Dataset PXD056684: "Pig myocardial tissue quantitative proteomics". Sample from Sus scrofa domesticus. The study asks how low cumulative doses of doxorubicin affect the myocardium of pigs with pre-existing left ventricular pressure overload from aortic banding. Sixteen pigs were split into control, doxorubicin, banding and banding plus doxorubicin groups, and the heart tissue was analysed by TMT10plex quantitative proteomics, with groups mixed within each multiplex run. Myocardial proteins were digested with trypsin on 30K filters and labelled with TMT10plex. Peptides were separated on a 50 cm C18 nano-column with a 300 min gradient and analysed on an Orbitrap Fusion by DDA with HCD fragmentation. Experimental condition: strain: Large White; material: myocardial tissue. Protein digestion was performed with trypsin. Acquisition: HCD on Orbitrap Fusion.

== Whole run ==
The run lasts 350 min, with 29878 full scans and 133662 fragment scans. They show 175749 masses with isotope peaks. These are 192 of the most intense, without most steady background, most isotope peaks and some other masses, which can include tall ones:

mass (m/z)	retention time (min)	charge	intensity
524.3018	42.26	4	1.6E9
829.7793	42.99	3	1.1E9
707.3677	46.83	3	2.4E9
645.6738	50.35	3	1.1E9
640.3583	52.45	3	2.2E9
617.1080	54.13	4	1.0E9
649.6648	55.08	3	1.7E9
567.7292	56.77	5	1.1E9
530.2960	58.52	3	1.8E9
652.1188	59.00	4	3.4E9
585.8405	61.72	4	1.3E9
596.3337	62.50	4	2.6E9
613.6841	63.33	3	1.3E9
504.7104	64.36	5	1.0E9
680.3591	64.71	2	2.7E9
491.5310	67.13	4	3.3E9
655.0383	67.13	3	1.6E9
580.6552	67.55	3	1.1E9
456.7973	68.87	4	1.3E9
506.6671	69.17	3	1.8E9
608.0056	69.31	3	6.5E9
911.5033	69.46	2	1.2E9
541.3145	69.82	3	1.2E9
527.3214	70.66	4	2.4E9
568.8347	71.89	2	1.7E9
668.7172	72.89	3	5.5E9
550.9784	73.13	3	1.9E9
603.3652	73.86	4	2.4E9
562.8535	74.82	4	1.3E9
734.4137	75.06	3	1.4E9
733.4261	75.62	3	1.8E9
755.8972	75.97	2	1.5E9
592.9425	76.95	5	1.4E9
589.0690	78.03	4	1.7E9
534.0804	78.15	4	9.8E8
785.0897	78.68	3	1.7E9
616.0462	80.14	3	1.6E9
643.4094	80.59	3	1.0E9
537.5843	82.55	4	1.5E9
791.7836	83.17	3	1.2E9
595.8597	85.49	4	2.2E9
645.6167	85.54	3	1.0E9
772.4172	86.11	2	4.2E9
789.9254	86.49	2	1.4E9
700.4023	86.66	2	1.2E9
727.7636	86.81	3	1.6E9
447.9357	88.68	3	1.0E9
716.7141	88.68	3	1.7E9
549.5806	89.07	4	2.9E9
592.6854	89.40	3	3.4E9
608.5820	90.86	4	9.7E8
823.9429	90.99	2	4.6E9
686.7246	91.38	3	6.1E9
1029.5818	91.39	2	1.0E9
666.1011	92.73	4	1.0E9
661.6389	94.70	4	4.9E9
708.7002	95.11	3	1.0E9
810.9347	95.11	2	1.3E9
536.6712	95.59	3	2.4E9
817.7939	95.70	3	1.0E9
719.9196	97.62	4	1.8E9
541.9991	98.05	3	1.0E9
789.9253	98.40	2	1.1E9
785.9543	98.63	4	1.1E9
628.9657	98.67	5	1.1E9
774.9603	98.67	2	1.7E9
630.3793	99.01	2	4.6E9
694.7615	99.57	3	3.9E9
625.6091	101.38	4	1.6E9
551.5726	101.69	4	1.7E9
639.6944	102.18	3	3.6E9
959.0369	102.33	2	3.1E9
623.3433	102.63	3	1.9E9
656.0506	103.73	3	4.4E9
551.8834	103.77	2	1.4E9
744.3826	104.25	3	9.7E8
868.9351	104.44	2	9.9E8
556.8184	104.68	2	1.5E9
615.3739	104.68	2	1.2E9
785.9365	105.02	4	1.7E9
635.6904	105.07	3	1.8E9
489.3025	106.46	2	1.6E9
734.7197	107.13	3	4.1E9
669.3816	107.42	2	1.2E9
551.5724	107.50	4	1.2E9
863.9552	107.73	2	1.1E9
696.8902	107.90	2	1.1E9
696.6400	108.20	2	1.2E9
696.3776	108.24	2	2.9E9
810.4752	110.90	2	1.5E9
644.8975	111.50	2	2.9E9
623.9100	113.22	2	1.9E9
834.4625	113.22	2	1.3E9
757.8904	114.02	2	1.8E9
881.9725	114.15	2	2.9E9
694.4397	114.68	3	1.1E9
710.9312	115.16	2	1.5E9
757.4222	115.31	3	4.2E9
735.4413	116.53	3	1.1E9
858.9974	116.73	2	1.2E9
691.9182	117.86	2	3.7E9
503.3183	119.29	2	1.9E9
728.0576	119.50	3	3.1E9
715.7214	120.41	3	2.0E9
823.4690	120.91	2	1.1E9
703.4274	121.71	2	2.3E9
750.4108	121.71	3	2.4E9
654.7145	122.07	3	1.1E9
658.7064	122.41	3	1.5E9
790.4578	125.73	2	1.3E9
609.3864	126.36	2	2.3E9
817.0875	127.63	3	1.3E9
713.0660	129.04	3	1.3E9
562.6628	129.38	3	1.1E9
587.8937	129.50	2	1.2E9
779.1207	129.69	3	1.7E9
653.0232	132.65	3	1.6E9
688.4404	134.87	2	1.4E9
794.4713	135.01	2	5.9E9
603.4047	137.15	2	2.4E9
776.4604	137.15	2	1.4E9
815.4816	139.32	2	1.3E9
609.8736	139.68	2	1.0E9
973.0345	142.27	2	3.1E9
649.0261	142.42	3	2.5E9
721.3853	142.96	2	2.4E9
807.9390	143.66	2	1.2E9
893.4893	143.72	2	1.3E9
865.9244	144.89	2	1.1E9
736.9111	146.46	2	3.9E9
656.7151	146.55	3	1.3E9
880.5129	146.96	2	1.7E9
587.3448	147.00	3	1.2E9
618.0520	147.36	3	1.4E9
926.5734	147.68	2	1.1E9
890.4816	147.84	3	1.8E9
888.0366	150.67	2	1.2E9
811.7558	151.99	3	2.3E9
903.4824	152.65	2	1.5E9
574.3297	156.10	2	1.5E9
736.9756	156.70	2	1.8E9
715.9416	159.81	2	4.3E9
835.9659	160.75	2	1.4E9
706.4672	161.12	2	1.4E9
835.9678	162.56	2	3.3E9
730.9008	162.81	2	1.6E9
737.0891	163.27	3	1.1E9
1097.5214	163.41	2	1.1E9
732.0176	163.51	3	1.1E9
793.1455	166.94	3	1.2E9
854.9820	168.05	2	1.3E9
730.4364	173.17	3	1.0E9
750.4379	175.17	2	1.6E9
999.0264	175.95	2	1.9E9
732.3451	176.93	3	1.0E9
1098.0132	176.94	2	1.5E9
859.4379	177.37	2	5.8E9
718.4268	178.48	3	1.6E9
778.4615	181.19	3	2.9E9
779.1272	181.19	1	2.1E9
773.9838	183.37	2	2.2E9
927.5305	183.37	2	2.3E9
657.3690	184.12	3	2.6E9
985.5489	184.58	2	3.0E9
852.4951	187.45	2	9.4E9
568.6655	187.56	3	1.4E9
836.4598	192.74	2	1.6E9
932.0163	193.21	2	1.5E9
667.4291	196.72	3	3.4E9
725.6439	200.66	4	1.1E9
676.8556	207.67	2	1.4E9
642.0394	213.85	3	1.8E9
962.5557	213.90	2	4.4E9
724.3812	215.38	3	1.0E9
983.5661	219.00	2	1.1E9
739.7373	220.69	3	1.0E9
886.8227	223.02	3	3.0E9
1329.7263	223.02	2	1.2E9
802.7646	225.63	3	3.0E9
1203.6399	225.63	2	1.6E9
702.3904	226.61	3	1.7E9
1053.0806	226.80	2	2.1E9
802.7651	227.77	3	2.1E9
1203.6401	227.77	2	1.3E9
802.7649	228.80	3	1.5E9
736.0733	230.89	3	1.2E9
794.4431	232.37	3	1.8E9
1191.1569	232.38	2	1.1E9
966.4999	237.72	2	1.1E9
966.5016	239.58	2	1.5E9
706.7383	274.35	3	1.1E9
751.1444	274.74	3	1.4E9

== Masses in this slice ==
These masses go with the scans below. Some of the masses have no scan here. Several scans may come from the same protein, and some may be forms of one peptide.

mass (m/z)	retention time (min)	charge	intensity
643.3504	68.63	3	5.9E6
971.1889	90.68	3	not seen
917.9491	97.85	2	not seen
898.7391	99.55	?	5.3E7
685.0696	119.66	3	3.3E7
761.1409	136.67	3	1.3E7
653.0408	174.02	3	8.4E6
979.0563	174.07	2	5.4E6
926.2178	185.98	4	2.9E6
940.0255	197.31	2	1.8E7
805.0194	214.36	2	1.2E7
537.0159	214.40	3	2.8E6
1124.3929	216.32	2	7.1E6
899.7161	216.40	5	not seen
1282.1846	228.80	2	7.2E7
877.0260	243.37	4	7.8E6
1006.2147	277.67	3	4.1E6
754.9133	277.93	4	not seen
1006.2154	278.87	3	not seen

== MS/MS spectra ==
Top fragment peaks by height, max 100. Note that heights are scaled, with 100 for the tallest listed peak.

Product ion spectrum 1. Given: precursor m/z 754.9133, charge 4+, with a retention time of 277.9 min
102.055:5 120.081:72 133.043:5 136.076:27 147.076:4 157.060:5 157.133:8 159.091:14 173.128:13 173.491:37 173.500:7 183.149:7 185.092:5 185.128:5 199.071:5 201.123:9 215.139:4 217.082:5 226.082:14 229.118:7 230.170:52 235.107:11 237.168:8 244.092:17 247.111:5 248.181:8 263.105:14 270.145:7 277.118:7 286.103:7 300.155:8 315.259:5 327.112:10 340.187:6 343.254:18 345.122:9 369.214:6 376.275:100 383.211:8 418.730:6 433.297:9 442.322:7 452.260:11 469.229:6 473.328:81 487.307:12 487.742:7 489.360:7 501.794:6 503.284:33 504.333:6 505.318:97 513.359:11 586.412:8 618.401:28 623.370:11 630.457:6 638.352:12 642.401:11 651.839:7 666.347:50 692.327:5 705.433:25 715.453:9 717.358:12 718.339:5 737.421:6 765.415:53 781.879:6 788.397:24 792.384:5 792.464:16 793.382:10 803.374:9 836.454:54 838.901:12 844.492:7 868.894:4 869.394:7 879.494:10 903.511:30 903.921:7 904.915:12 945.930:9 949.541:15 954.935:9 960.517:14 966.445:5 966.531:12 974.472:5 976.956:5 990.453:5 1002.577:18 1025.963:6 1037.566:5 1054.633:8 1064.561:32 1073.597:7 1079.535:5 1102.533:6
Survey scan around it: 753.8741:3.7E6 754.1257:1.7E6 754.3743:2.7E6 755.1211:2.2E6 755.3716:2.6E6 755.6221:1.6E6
Top hit: (+229.16)-LVAENFVSESLSIPSC(+57.02)PLEELPK(+229.16), very high, 99%
Interpreted peaks:
- 376.275: y1
- 473.328: y2
- 120.081: Imm-F
- 230.170: tag ion
- 903.511: b6
- 343.254: b1
- 1002.577: b7
- 513.359: b3
- 642.401: b4
- 327.112: internal-PSC(+57.02)-18
- 345.122: internal-PSC(+57.02)
- 715.453: y4
- 586.412: y3
- 300.155: internal-VAE
- 237.168: y2^2+
- 1054.633: y7
- 844.492: y5
- 442.322: b2
- 340.187: internal-PLE
- 469.229: internal-PLEE
- 102.055: Imm-E
- 315.259: a1
- 133.043: Imm-C(cam)

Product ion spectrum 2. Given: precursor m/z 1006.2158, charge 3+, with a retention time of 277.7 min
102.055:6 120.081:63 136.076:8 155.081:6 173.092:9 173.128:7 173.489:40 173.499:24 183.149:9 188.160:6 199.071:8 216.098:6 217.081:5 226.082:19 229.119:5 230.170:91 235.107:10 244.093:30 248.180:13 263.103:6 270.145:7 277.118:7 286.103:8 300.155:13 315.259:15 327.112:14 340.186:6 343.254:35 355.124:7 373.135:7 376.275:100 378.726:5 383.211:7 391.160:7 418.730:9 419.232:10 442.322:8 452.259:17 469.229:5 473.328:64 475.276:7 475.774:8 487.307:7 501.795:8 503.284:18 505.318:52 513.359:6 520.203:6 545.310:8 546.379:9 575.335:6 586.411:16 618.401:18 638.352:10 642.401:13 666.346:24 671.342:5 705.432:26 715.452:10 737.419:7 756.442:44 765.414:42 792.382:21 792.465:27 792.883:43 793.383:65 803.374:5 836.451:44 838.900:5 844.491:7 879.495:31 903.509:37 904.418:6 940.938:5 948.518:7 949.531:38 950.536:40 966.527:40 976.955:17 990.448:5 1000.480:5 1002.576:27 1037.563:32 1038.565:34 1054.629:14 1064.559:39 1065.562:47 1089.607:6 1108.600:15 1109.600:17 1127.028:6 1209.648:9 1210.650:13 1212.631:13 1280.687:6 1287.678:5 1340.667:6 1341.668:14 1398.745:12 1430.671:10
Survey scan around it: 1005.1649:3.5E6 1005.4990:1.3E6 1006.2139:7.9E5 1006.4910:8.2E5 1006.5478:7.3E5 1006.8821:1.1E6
Same neutral mass as scan 1, at another charge and at about the same time. Recurring here: scan 1's b6, b7, y1, y2, y3, y4, y5 and y7.
Top hit: (+229.16)-LVAENFVSESLSIPSC(+57.02)PLEELPK(+229.16), very high, 99%
Interpreted peaks:
- 376.275: y1
- 230.170: tag ion
- 473.328: y2
- 120.081: Imm-F
- 756.442: b5
- 903.509: b6
- 343.254: b1
- 1002.576: b7
- 586.411: y3
- 315.259: a1
- 1054.629: y7
- 642.401: b4
- 300.155: internal-VAE
- 1398.745: y10
- 715.452: y4
- 442.322: b2
- 844.491: y5
- 391.160: internal-ENF
- 1089.607: b8
- 102.055: Imm-E
- 340.186: internal-PLE
- 513.359: b3
- 469.229: internal-PLEE
- 1287.678: b10-18

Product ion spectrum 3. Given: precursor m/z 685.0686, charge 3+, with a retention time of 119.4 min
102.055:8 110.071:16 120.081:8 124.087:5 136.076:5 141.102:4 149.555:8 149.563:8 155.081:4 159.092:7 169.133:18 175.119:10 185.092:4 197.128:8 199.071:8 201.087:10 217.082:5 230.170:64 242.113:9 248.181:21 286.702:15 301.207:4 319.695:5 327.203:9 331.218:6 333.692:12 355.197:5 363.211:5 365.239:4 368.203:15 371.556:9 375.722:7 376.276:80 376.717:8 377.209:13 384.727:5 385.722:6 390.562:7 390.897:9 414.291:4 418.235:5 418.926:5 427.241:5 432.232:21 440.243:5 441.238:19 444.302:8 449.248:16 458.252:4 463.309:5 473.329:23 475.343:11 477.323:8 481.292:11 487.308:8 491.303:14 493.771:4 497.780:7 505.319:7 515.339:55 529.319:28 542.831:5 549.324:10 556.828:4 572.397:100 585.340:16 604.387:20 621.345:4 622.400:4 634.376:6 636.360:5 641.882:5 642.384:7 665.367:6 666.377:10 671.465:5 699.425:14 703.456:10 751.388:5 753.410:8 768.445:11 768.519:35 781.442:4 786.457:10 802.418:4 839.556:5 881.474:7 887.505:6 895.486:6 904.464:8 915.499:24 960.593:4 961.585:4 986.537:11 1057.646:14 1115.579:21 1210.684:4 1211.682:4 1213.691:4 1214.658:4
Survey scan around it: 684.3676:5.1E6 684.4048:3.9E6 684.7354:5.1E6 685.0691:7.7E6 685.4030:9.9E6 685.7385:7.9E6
Top hit: (+229.16)-TLAPSSEAEVAPVPVK(+229.16), very high, 99%
Interpreted peaks:
- 572.397: y3
- 376.276: y1
- 230.170: tag ion
- 515.339: b3
- 768.519: y5
- 915.499: b7
- 1115.579: b9
- 286.702: y3^2+
- 699.425: b5
- 475.343: y2
- 768.445: b6-18
- 986.537: b8
- 786.457: b6
- 444.302: b2
- 102.055: Imm-E
- 634.376: y10^2+
- 331.218: b1
- 887.505: a7
- 671.465: y4
- 839.556: y6
- 1214.658: b10
Looks chimeric with: (+229.16)-ALDHSQLPSGLVIDK(+229.16) (3+, m/z 684.40): b2 414.291, y2 491.303, b3 529.319, y3 604.387, b4 666.377, y4 703.456, b5 753.410, b6 881.474, y7 960.593, y8 1057.646

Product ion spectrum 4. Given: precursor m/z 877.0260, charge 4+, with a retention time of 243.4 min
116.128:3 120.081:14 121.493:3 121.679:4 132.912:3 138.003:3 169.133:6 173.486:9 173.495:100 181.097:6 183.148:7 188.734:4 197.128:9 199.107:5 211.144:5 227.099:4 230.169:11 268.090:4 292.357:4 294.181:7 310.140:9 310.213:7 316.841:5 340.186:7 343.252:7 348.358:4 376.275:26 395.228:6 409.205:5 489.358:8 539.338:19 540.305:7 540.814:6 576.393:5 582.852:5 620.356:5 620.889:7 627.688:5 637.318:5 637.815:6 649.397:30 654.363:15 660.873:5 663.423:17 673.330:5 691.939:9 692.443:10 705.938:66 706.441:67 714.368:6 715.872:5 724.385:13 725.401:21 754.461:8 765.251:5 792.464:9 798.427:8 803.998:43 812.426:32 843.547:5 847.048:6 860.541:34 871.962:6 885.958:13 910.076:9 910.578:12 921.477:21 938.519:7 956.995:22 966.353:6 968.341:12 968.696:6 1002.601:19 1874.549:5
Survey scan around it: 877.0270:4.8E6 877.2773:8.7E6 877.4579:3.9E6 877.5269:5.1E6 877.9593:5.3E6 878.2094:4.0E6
Top hit: (+229.16)-IAK(+229.16)PTAAEGLPVLVPTLTASNPLESSLK(+229.16), very high, 99%
Interpreted peaks:
- 706.441: b10^2+ M+1
- 705.938: b10^2+
- 803.998: b12^2+
- 860.541: b13^2+
- 649.397: b9^2+
- 376.275: y1
- 1002.601: y7
- 663.423: y4
- 910.578: b14^2+ M+1
- 230.169: tag ion
- 910.076: b14^2+
- 792.464: y5
- 754.461: b11^2+
- 489.358: y2
- 343.252: b1
- 310.213: internal-LPV
- 340.186: internal-PLE
- 620.889: b8^2+
- 576.393: y3

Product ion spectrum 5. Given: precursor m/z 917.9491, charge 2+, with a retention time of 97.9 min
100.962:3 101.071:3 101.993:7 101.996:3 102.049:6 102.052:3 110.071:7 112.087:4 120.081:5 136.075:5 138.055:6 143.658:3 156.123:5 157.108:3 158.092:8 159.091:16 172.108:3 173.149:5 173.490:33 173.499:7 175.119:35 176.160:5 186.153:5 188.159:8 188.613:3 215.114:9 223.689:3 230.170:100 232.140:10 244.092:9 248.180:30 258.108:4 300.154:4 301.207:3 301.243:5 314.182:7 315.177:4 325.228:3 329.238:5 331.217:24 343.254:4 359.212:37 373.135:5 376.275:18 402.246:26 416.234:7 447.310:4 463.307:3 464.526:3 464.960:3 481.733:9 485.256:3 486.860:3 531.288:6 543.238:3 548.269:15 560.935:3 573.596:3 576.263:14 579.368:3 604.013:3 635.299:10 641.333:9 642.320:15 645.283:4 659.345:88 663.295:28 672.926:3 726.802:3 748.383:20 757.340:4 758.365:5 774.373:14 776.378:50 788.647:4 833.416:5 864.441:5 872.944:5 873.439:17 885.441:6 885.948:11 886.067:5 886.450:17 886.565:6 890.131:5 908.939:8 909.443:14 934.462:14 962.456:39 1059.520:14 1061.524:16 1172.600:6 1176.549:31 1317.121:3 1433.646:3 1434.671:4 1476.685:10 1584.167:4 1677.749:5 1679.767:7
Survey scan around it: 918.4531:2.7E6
Top hit: (+229.16)-EGC(+57.02)SLWVDQEAVGR, very high, 99%
Interpreted peaks:
- 230.170: tag ion
- 659.345: y6
- 776.378: b5
- 962.456: b6
- 359.212: b1
- 175.119: y1
- 1176.549: b8
- 663.295: b4
- 402.246: y4
- 331.217: a1
- 748.383: a5
- 873.439: y8
- 1061.524: b7
- 159.091: Imm-W
- 548.269: a3
- 642.320: y6-17
- 909.443: precursor-17^2+
- 934.462: a6
- 1059.520: y9
- 576.263: b3
- 774.373: y7
- 232.140: y2
- 1476.685: y13
- 635.299: a4
- 244.092: internal-DQ
- 641.333: y6-18
- 215.114: y2-17
- 158.092: y1-17
- 908.939: precursor-18^2+
- 416.234: b2
- 314.182: y3-17
- 531.288: y5
- 1172.600: y10
- 758.365: b5-18
- 373.135: internal-DQE
- 258.108: internal-QE
- 645.283: b4-18
- 112.087: Imm-R-17
- 300.154: internal-EAV
- 757.340: y7-17
- 1433.646: b10
- 157.108: y1-18
- 101.071: Imm-Q

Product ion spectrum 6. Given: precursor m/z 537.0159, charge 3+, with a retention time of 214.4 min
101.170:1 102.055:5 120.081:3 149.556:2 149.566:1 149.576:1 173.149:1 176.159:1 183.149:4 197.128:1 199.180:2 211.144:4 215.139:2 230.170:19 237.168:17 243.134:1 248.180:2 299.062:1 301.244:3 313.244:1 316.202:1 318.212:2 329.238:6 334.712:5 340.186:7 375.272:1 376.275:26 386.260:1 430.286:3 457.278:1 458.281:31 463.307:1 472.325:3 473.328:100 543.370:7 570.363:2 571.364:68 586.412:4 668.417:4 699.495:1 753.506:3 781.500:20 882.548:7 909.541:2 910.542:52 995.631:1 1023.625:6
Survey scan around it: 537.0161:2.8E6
Top hit: (+229.16)-VEIPLEIIPK(+229.16), very high, 99%
Interpreted peaks:
- 473.328: y2
- 571.364: b3
- 910.542: b6
- 458.281: b2
- 376.275: y1
- 781.500: b5
- 230.170: tag ion
- 237.168: y2^2+
- 340.186: internal-EIP
- 882.548: a6
- 543.370: a3
- 1023.625: b7
- 329.238: b1
- 102.055: Imm-E
- 668.417: b4
- 586.412: y3
- 183.149: internal-IP-28
- 211.144: internal-IP
- 753.506: a5
- 301.244: a1
- 430.286: a2
- 215.139: internal-EI-28
- 699.495: y4
- 995.631: a7
- 243.134: internal-EI

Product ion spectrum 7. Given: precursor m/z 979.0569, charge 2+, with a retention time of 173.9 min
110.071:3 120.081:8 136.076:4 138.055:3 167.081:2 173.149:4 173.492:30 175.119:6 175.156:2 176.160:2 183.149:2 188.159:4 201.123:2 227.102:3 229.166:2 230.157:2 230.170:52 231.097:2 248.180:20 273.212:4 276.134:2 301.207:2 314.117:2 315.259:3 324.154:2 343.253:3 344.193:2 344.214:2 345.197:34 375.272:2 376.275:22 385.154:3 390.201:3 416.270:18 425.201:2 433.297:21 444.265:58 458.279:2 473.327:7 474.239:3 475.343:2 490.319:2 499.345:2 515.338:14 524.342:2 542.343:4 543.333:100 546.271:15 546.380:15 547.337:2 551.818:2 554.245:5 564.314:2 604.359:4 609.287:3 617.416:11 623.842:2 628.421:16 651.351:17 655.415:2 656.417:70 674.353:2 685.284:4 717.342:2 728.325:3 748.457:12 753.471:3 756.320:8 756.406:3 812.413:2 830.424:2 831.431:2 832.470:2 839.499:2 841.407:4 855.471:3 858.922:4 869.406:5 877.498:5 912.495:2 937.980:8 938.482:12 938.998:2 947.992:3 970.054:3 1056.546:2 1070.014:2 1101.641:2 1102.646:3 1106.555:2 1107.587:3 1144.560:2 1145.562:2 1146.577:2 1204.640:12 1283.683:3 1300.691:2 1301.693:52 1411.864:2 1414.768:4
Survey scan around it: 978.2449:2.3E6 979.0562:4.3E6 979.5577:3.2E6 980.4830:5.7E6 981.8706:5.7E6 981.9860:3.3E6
Top hit: (+229.16)-DVVLPPETEMALGK(+229.16), very high, 99%
Interpreted peaks:
- 543.333: b3
- 656.417: b4
- 444.265: b2
- 1301.693: y10
- 230.170: tag ion
- 345.197: b1
- 376.275: y1
- 433.297: y2
- 416.270: a2
- 651.351: y10^2+
- 628.421: a4
- 546.380: y3
- 515.338: a3
- 1204.640: y9
- 748.457: y5
- 617.416: y4
- 554.245: internal-PPETE
- 877.498: y6
- 1414.768: y11
- 685.284: internal-PPETEM
- 1283.683: y10-18
- 227.102: internal-PE
- 1107.587: y8
- 970.054: precursor-18^2+
- 753.471: b5
- 425.201: internal-PPET
- 324.154: internal-PPE
- 231.097: internal-ET

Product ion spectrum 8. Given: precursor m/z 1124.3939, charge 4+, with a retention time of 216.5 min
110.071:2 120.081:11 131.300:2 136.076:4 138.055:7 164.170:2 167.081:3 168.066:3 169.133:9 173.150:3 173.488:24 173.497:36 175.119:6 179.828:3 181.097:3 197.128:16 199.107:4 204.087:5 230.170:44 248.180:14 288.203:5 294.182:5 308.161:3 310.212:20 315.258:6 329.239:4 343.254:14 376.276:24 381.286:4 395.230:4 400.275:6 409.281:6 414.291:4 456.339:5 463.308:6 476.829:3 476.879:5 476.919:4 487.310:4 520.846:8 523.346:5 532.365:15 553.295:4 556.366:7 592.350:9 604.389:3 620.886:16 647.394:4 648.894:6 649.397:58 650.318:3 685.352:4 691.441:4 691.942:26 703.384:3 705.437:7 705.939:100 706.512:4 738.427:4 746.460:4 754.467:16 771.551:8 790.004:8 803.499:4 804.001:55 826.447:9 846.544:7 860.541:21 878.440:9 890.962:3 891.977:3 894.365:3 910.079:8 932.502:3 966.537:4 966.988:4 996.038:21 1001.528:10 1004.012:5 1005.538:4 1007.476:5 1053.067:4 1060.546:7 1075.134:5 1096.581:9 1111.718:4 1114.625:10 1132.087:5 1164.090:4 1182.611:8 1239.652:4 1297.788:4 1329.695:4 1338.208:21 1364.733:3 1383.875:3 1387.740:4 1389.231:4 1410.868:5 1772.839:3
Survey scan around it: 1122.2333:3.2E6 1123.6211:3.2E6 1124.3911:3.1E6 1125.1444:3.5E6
Top hit: (+229.16)-IAK(+229.16)PTAAEGLPVLVPTLTASNPLESSLK(+229.16)EGNDESK(+229.16) via the M+1 peak, very high, 99%
Interpreted peaks:
- 705.939: b10^2+
- 649.397: b9^2+
- 804.001: b12^2+
- 230.170: tag ion
- 376.276: y1
- 996.038: y14^2+
- 1338.208: y21^2+
- 860.541: b13^2+
- 310.212: internal-LPV
- 197.128: internal-PV
- 620.886: b8^2+
- 754.467: b11^2+
- 343.254: b1
- 878.440: y6
- 169.133: internal-PV-28
- 592.350: y3
- 1096.581: y16^2+
- 826.447: y11^2+
- 520.846: b6^2+
- 910.079: b14^2+
- 1182.611: y18^2+
- 771.551: b3
- 556.366: b7^2+
- 315.258: a1
- 409.281: internal-PVLV
- 463.308: y2
- 1132.087: y17^2+
- 1007.476: y7
- 1410.868: b10
- 1387.740: y22^2+
- 1297.788: b9
- 1329.695: y21-17^2+
- 487.310: internal-K(+229.16)E
- 1053.067: y15^2+
- 1111.718: b7
- 414.291: b2
- 199.107: internal-PT
- 181.097: internal-PT-18
- 1364.733: y8
- 890.962: y12^2+

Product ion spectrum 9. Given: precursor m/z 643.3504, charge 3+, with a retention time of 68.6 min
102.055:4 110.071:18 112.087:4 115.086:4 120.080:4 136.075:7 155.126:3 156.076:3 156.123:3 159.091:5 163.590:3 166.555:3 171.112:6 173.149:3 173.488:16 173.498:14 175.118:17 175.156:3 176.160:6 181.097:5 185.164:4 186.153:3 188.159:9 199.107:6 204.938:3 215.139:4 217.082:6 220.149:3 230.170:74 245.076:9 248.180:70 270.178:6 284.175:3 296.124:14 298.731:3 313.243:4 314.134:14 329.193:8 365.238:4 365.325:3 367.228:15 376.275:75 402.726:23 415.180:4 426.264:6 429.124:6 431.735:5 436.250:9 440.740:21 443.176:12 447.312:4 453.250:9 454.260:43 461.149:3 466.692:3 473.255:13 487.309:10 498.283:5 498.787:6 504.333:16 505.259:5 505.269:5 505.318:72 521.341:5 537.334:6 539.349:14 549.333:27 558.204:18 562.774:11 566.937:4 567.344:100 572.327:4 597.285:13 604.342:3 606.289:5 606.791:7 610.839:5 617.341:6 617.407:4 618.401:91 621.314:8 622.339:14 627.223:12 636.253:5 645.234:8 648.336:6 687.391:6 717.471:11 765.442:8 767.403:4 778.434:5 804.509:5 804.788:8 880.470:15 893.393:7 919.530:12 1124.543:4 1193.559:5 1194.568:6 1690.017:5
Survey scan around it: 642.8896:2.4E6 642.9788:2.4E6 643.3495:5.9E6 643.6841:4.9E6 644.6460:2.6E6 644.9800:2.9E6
Top hit: (+229.16)-HSLPTDEDSVLEK(+229.16), very high, 99%
Interpreted peaks:
- 567.344: b3
- 618.401: y3
- 376.275: y1
- 230.170: tag ion
- 505.318: y2
- 454.260: b2
- 549.333: b3-18
- 440.740: b6^2+
- 110.071: Imm-H
- 558.204: internal-PTDED
- 880.470: b6
- 367.228: b1
- 314.134: internal-PTD
- 296.124: internal-PTD-18
- 539.349: a3
- 597.285: b9-18^2+
- 443.176: internal-PTDE
- 919.530: y6
- 717.471: y4
- 562.774: b8^2+
- 487.309: y2-18
- 245.076: internal-DE
- 436.250: b2-18
- 765.442: b5
- 645.234: internal-PTDEDS
- 606.791: b9^2+ M+1
- 199.107: internal-PT
- 217.082: internal-TD
- 1194.568: b9-18 M+1
- 171.112: internal-PT-28
- 426.264: a2
- 804.509: y5
- 1193.559: b9-18
- 181.097: internal-PT-18
- 505.259: b7^2+
- 431.735: b6-18^2+
- 606.289: b9^2+
- 1124.543: b8
- 102.055: Imm-E
- 461.149: internal-TDED
- 284.175: b3^2+

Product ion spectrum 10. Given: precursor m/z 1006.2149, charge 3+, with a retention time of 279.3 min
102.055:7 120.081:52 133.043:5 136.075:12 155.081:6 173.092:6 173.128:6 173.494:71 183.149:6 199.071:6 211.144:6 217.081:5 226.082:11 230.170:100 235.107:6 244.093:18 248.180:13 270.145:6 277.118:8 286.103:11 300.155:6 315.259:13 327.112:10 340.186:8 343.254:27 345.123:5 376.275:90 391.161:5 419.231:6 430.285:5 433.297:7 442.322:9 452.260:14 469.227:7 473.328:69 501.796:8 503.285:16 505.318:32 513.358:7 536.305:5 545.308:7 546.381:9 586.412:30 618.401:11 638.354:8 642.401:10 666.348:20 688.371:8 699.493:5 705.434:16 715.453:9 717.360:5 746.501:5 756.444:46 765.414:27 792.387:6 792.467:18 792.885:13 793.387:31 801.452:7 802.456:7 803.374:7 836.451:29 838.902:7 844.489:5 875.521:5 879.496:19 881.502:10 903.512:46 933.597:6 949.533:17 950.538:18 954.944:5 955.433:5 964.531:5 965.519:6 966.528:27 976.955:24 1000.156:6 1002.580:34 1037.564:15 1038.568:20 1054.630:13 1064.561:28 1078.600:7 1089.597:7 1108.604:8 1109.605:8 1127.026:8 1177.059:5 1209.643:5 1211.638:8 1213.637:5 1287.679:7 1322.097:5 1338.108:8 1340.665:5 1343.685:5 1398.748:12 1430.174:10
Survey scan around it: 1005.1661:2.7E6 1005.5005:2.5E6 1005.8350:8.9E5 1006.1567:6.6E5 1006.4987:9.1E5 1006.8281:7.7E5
Same neutral mass as scan 1, in a different charge state. The peaks in common include scan 1's b6, b7, y1, y2, y3, y4, y5 and y7.
Top hit: (+229.16)-LVAENFVSESLSIPSC(+57.02)PLEELPK(+229.16), very high, 99%
Interpreted peaks:
- 230.170: tag ion
- 376.275: y1
- 473.328: y2
- 120.081: Imm-F
- 756.444: b5
- 903.512: b6
- 1002.580: b7
- 586.412: y3
- 343.254: b1
- 1054.630: y7
- 315.259: a1
- 1398.748: y10
- 642.401: b4
- 327.112: internal-PSC(+57.02)-18
- 442.322: b2
- 715.453: y4
- 340.186: internal-PLE
- 469.227: internal-PLEE
- 102.055: Imm-E
- 1287.679: b10-18
- 513.358: b3
- 300.155: internal-VAE
- 844.489: y5
- 391.161: internal-ENF
- 345.123: internal-PSC(+57.02)
- 133.043: Imm-C(cam)
- 875.521: a6

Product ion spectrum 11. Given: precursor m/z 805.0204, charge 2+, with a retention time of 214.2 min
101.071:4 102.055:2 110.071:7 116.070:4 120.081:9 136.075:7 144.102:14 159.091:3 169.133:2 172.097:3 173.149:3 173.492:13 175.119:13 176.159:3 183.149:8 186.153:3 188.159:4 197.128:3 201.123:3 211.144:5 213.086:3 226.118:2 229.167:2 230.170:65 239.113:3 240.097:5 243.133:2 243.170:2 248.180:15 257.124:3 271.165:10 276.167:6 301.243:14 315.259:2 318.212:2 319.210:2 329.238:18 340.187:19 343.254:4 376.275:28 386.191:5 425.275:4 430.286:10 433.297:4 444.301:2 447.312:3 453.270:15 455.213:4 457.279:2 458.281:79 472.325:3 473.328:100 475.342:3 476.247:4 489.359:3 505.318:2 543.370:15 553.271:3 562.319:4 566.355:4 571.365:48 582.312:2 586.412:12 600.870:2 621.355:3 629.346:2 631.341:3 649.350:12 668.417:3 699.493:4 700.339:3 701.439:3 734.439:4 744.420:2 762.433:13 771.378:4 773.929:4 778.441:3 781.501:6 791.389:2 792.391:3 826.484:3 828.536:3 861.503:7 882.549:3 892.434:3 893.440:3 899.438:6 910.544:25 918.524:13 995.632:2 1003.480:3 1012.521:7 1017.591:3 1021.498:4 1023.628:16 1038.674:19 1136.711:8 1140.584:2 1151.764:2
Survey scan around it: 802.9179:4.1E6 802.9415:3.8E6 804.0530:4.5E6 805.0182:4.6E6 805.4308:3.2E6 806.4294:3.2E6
Same neutral mass as scan 6, at another charge and at about the same time. The peaks in common include that scan's b4, b5, b6, b7, y1, y2, y3 and y4.
Top hit: (+229.16)-VEIPLEIIPK(+229.16), very high, 99%
Interpreted peaks:
- 473.328: y2
- 458.281: b2
- 230.170: tag ion
- 571.365: b3
- 376.275: y1
- 910.544: b6
- 340.187: internal-EIP
- 1038.674: y7
- 329.238: b1
- 1023.628: b7
- 453.270: internal-EIPL
- 543.370: a3
- 301.243: a1
- 586.412: y3
- 430.286: a2
- 1136.711: b8
- 183.149: internal-IP-28
- 781.501: b5
- 211.144: internal-IP
- 566.355: internal-PLEII
- 699.493: y4
- 668.417: b4
- 828.536: y5
- 882.549: a6
- 102.055: Imm-E
- 1151.764: y8
- 995.632: a7
- 243.133: internal-EI
Looks chimeric with: (+229.16)-FANSLVGVQQQLQAFNTYR (3+, m/z 805.10): y1 175.119, y4 553.271, b3 562.319, b4 649.350, y5 700.339, b5 762.433, y6 771.378, b6 861.503, y7 899.438, b7 918.524, y8 1012.521, b8 1017.591, y9 1140.584

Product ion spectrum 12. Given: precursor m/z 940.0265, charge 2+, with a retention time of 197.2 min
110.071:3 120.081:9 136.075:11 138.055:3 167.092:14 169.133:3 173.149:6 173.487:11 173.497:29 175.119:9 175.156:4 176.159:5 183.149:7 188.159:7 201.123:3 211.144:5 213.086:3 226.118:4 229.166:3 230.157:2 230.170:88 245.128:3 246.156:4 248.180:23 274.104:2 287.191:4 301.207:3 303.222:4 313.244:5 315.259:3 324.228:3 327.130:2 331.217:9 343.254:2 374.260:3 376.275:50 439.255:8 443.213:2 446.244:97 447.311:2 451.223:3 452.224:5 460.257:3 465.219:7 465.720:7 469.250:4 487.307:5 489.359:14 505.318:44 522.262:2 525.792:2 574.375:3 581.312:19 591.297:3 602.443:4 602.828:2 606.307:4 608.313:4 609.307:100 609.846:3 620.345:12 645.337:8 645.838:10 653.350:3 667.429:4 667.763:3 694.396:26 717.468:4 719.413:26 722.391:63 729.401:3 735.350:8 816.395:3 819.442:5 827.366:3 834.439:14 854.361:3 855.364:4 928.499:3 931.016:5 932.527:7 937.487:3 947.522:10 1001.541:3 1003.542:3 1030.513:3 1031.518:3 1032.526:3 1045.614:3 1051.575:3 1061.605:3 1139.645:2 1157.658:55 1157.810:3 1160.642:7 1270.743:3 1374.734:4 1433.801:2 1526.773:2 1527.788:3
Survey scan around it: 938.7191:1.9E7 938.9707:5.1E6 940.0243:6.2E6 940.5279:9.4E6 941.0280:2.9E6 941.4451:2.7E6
Top hit: (+229.16)-TDYIPLLDVDEK(+229.16), very high, 99%
Interpreted peaks:
- 609.307: b3
- 446.244: b2
- 230.170: tag ion
- 722.391: b4
- 1157.658: y8
- 376.275: y1
- 505.318: y2
- 719.413: y4
- 694.396: a4
- 581.312: a3
- 834.439: y5
- 620.345: y3
- 136.075: Imm-Y
- 947.522: y6
- 331.217: b1
- 439.255: internal-PLLD
- 1160.642: b8
- 932.527: b6
- 183.149: internal-IP-28
- 487.307: y2-18
- 211.144: internal-IP
- 931.016: precursor-18^2+
- 819.442: b5
- 303.222: a1
- 1374.734: b10
- 324.228: internal-IPL
- 1270.743: y9
- 653.350: internal-PLLDVD
- 1045.614: b7
- 591.297: b3-18
- 1433.801: y10
- 1139.645: y8-18
- 443.213: internal-LDVD

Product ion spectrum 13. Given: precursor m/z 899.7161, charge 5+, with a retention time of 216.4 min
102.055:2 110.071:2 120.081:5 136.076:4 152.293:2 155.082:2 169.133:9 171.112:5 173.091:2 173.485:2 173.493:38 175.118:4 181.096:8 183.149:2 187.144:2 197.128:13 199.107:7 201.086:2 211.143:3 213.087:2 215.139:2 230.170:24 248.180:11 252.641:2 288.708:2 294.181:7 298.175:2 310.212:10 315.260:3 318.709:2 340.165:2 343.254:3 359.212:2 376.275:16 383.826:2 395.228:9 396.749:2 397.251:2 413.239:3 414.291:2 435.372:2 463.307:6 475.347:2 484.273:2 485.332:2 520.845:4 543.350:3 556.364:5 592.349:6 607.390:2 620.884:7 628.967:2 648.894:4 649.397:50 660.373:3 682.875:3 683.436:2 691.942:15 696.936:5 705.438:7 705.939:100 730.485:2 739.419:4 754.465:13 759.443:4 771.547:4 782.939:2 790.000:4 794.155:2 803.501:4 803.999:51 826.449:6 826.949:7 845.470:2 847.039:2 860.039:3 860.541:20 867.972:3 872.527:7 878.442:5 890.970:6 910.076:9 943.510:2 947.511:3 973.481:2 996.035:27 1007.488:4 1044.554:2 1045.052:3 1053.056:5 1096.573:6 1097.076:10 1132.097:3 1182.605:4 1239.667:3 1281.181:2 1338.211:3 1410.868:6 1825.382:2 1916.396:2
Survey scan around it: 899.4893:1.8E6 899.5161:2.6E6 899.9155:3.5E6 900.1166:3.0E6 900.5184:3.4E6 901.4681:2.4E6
Top hit: (+229.16)-IAK(+229.16)PTAAEGLPVLVPTLTASNPLESSLK(+229.16)EGNDESK(+229.16) via the M+1 peak, very high, 99%
Interpreted peaks:
- 705.939: b10^2+
- 803.999: b12^2+
- 649.397: b9^2+
- 996.035: y14^2+
- 230.170: tag ion
- 860.541: b13^2+
- 376.275: y1
- 754.465: b11^2+
- 197.128: internal-PV
- 1097.076: y16^2+ M+1
- 310.212: internal-LPV
- 910.076: b14^2+
- 169.133: internal-PV-28
- 181.096: internal-PT-18
- 620.884: b8^2+
- 826.949: y11^2+ M+1
- 199.107: internal-PT
- 463.307: y2
- 592.349: y3
- 890.970: y12^2+
- 826.449: y11^2+
- 1096.573: y16^2+
- 1410.868: b10
- 171.112: internal-GL
- 878.442: y6
- 556.364: b7^2+
- 1053.056: y15^2+
- 696.936: b10-18^2+
- 1007.488: y7
- 771.547: b3
- 520.845: b6^2+
- 739.419: y9^2+
- 1132.097: y17^2+
- 682.875: y8^2+
- 1045.052: y15-17^2+ M+1
- 1338.211: y21^2+
- 211.143: internal-LP
- 315.260: a1
- 947.511: y13^2+
- 413.239: internal-PTLT
- 343.254: b1
- 484.273: internal-PTLTA
- 215.139: internal-TL
- 183.149: internal-LP-28
- 1281.181: y20-17^2+
- 155.082: internal-TA-18
- 782.939: y10^2+
- 201.086: internal-AE
- 485.332: b5^2+
- 298.175: internal-VPT
- 1044.554: y15-17^2+
- 102.055: Imm-E
- 414.291: b2
- 173.091: internal-TA
- 187.144: internal-TL-28

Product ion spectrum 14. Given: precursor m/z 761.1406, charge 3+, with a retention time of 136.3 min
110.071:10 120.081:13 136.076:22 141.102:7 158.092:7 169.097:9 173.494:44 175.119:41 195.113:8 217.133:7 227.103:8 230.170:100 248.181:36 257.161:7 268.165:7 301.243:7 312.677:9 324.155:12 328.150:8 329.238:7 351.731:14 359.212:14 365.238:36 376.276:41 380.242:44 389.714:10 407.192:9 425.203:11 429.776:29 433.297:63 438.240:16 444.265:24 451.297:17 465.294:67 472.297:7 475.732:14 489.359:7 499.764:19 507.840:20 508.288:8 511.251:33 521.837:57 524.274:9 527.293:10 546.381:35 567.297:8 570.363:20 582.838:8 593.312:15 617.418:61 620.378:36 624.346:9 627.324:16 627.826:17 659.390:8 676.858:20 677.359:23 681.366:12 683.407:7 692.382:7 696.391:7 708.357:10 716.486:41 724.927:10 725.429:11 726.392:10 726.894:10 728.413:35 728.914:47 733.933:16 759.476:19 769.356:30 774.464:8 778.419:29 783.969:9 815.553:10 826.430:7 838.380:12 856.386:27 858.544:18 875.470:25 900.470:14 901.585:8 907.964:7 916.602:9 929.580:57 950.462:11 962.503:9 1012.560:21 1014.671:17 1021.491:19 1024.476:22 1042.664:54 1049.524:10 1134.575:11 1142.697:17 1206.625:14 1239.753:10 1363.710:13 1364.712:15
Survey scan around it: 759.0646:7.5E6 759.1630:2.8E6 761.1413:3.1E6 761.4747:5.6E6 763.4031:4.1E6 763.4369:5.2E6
Top hit: (+229.16)-GK(+229.16)DVALPPETVVALGK(+229.16), very high, 99%
Interpreted peaks:
- 230.170: tag ion
- 465.294: b5^2+
- 433.297: y2
- 617.418: y4
- 929.580: b5
- 521.837: b6^2+
- 1042.664: b6
- 380.242: b3^2+
- 716.486: y5
- 376.276: y1
- 620.378: y10^2+
- 546.381: y3
- 429.776: b4^2+
- 570.363: b7^2+
- 759.476: b3
- 858.544: b4
- 1142.697: y9
- 1014.671: a6
- 733.933: b10^2+
- 324.155: internal-PPE
- 725.429: b10-18^2+ M+1
- 425.203: internal-PPET
- 724.927: b10-18^2+
- 815.553: y6
- 1239.753: y10
- 524.274: internal-PPETV
- 916.602: y7
- 328.150: internal-PET
- 901.585: a5
- 774.464: b11-18^2+
- 683.407: b9^2+

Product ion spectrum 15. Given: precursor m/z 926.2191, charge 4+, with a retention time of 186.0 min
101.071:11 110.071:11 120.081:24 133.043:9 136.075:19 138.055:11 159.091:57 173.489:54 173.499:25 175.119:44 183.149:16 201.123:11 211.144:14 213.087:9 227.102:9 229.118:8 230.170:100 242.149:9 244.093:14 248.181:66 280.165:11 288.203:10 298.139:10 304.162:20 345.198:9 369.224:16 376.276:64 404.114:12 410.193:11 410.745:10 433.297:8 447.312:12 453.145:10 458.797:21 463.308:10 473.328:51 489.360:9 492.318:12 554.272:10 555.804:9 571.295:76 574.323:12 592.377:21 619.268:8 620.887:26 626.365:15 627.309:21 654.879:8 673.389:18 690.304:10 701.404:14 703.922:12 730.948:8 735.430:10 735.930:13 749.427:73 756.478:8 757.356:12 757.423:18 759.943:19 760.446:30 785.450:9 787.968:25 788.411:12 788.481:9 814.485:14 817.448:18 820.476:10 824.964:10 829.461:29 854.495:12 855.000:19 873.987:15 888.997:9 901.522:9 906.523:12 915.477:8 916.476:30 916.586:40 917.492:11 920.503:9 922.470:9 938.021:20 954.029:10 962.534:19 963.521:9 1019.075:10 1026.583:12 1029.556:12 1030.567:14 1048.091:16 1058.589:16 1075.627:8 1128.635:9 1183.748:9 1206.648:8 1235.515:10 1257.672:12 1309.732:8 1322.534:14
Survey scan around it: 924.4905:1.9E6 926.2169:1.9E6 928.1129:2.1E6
Top hit: (+229.16)-K(+229.16)TLDPGLGPC(+57.02)PLSELGWVSGSSSC(+57.02)GEPGNQR via the M+1 peak, high, 90%
Interpreted peaks:
- 230.170: tag ion
- 571.295: y5
- 749.427: b10^2+
- 159.091: Imm-W
- 175.119: y1
- 916.586: b4
- 620.887: b8^2+
- 592.377: b7^2+
- 458.797: b4^2+
- 962.534: b14^2+
- 855.000: b12^2+ M+1
- 1322.534: y13
- 854.495: b12^2+
- 757.356: y7
- 101.071: Imm-Q
- 954.029: b14-17^2+
- 1019.075: b15^2+
- 1235.515: y12
- 554.272: y5-17
- 133.043: Imm-C(cam)
- 1183.748: b7

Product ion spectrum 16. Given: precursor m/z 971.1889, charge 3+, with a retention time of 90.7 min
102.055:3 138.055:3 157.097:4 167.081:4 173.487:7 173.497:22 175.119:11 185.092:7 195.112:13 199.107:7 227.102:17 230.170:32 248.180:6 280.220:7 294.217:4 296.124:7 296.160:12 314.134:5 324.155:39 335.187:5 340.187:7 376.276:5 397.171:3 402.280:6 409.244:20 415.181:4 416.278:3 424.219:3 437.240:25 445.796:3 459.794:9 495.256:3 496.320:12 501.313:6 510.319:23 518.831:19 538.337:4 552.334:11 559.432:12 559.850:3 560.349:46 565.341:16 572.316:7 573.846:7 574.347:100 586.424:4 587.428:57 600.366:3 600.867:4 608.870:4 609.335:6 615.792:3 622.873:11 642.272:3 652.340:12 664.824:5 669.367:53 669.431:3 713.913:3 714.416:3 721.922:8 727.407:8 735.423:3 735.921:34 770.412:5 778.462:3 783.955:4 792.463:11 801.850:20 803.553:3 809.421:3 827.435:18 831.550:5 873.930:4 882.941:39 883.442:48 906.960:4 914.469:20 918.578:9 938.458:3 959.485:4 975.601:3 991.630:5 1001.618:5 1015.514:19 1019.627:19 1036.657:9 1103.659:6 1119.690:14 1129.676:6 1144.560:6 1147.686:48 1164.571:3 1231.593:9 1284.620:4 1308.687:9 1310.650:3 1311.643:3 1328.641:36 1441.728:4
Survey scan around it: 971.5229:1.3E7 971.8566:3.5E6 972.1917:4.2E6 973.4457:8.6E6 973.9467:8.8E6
Top hit: (+229.16)-K(+229.16)PFSTQPPELPSETSGTPPTQAR, very high, 99%
Interpreted peaks:
- 574.347: b6^2+
- 587.428: b1
- 669.367: y6
- 1147.686: b6
- 883.442: y17^2+ M+1
- 324.155: internal-PPE
- 882.941: y17^2+
- 1328.641: y13
- 735.921: b9^2+
- 230.170: tag ion
- 437.240: internal-PPEL
- 510.319: b5^2+
- 914.469: y9
- 1019.627: b5
- 1015.514: y10
- 827.435: y8
- 227.102: internal-PE
- 565.341: b6-18^2+
- 1119.690: a6
- 195.112: internal-PP
- 652.340: y6-17
- 296.160: internal-TPP
- 559.432: a1
- 622.873: b7^2+
- 175.119: y1
- 792.463: b10^2+
- 918.578: b4
- 459.794: b4^2+
- 1231.593: y12
- 727.407: b9-17^2+
- 340.187: internal-PEL
- 572.316: y5
- 185.092: internal-PS
- 199.107: internal-TP
- 296.124: internal-PSE-18
- 1129.676: b6-18
- 501.313: b5-18^2+
- 1144.560: y11
- 770.412: y7
- 664.824: y13^2+
- 314.134: internal-PSE
- 831.550: b3
- 335.187: y6^2+
- 991.630: a5
- 1001.618: b5-18
- 157.097: internal-PS-28
- 783.955: b10-17^2+
- 1441.728: y14
- 873.930: y17-18^2+
- 167.081: internal-PS-18
- 415.181: internal-PSET
- 294.217: b1^2+
- 938.458: y18-17^2+
- 102.055: Imm-E
- 803.553: a3
- 416.278: b3^2+
- 424.219: internal-TQPP
- 809.421: y8-18
- 495.256: internal-PPTQA

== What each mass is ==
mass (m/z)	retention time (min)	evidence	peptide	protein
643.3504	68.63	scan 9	(+229.16)-HSLPTDEDSVLEK(+229.16)	MAP4
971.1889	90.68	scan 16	(+229.16)-K(+229.16)PFSTQPPELPSETSGTPPTQAR	MAP4
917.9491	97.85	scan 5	(+229.16)-EGC(+57.02)SLWVDQEAVGR	MAP4
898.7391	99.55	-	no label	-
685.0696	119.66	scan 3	(+229.16)-TLAPSSEAEVAPVPVK(+229.16)	MAP4
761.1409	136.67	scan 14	(+229.16)-GK(+229.16)DVALPPETVVALGK(+229.16)	MAP4
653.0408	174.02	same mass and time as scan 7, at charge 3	(+229.16)-DVVLPPETEMALGK(+229.16)	MAP4
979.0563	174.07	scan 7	(+229.16)-DVVLPPETEMALGK(+229.16)	MAP4
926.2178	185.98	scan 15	(+229.16)-K(+229.16)TLDPGLGPC(+57.02)PLSELGWVSGSSSC(+57.02)GEPGNQR via the M+1 peak	MAP4
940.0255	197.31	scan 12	(+229.16)-TDYIPLLDVDEK(+229.16)	MAP4
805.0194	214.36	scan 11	(+229.16)-VEIPLEIIPK(+229.16)	MAP4
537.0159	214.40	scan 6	(+229.16)-VEIPLEIIPK(+229.16)	MAP4
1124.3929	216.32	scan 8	(+229.16)-IAK(+229.16)PTAAEGLPVLVPTLTASNPLESSLK(+229.16)EGNDESK(+229.16) via the M+1 peak	MAP4
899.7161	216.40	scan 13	(+229.16)-IAK(+229.16)PTAAEGLPVLVPTLTASNPLESSLK(+229.16)EGNDESK(+229.16) via the M+1 peak	MAP4
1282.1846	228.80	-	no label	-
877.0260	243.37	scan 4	(+229.16)-IAK(+229.16)PTAAEGLPVLVPTLTASNPLESSLK(+229.16)	MAP4
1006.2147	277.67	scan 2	(+229.16)-LVAENFVSESLSIPSC(+57.02)PLEELPK(+229.16)	MAP4
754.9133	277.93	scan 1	(+229.16)-LVAENFVSESLSIPSC(+57.02)PLEELPK(+229.16)	MAP4
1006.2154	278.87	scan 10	(+229.16)-LVAENFVSESLSIPSC(+57.02)PLEELPK(+229.16)	MAP4

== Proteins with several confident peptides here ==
- Scans 1, 2, 3, 4, 5, 6, 7, 8, 9, 10, 11, 12, 13, 14, 15 and 16: 12 peptides of Microtubule-associated protein (MAP4, A0A8D1R5F3). These scans cover residues 58-69, 491-520, 553-568, 613-625, 630-652, 682-712, 816-838 and 908-966 of its 2249 residues.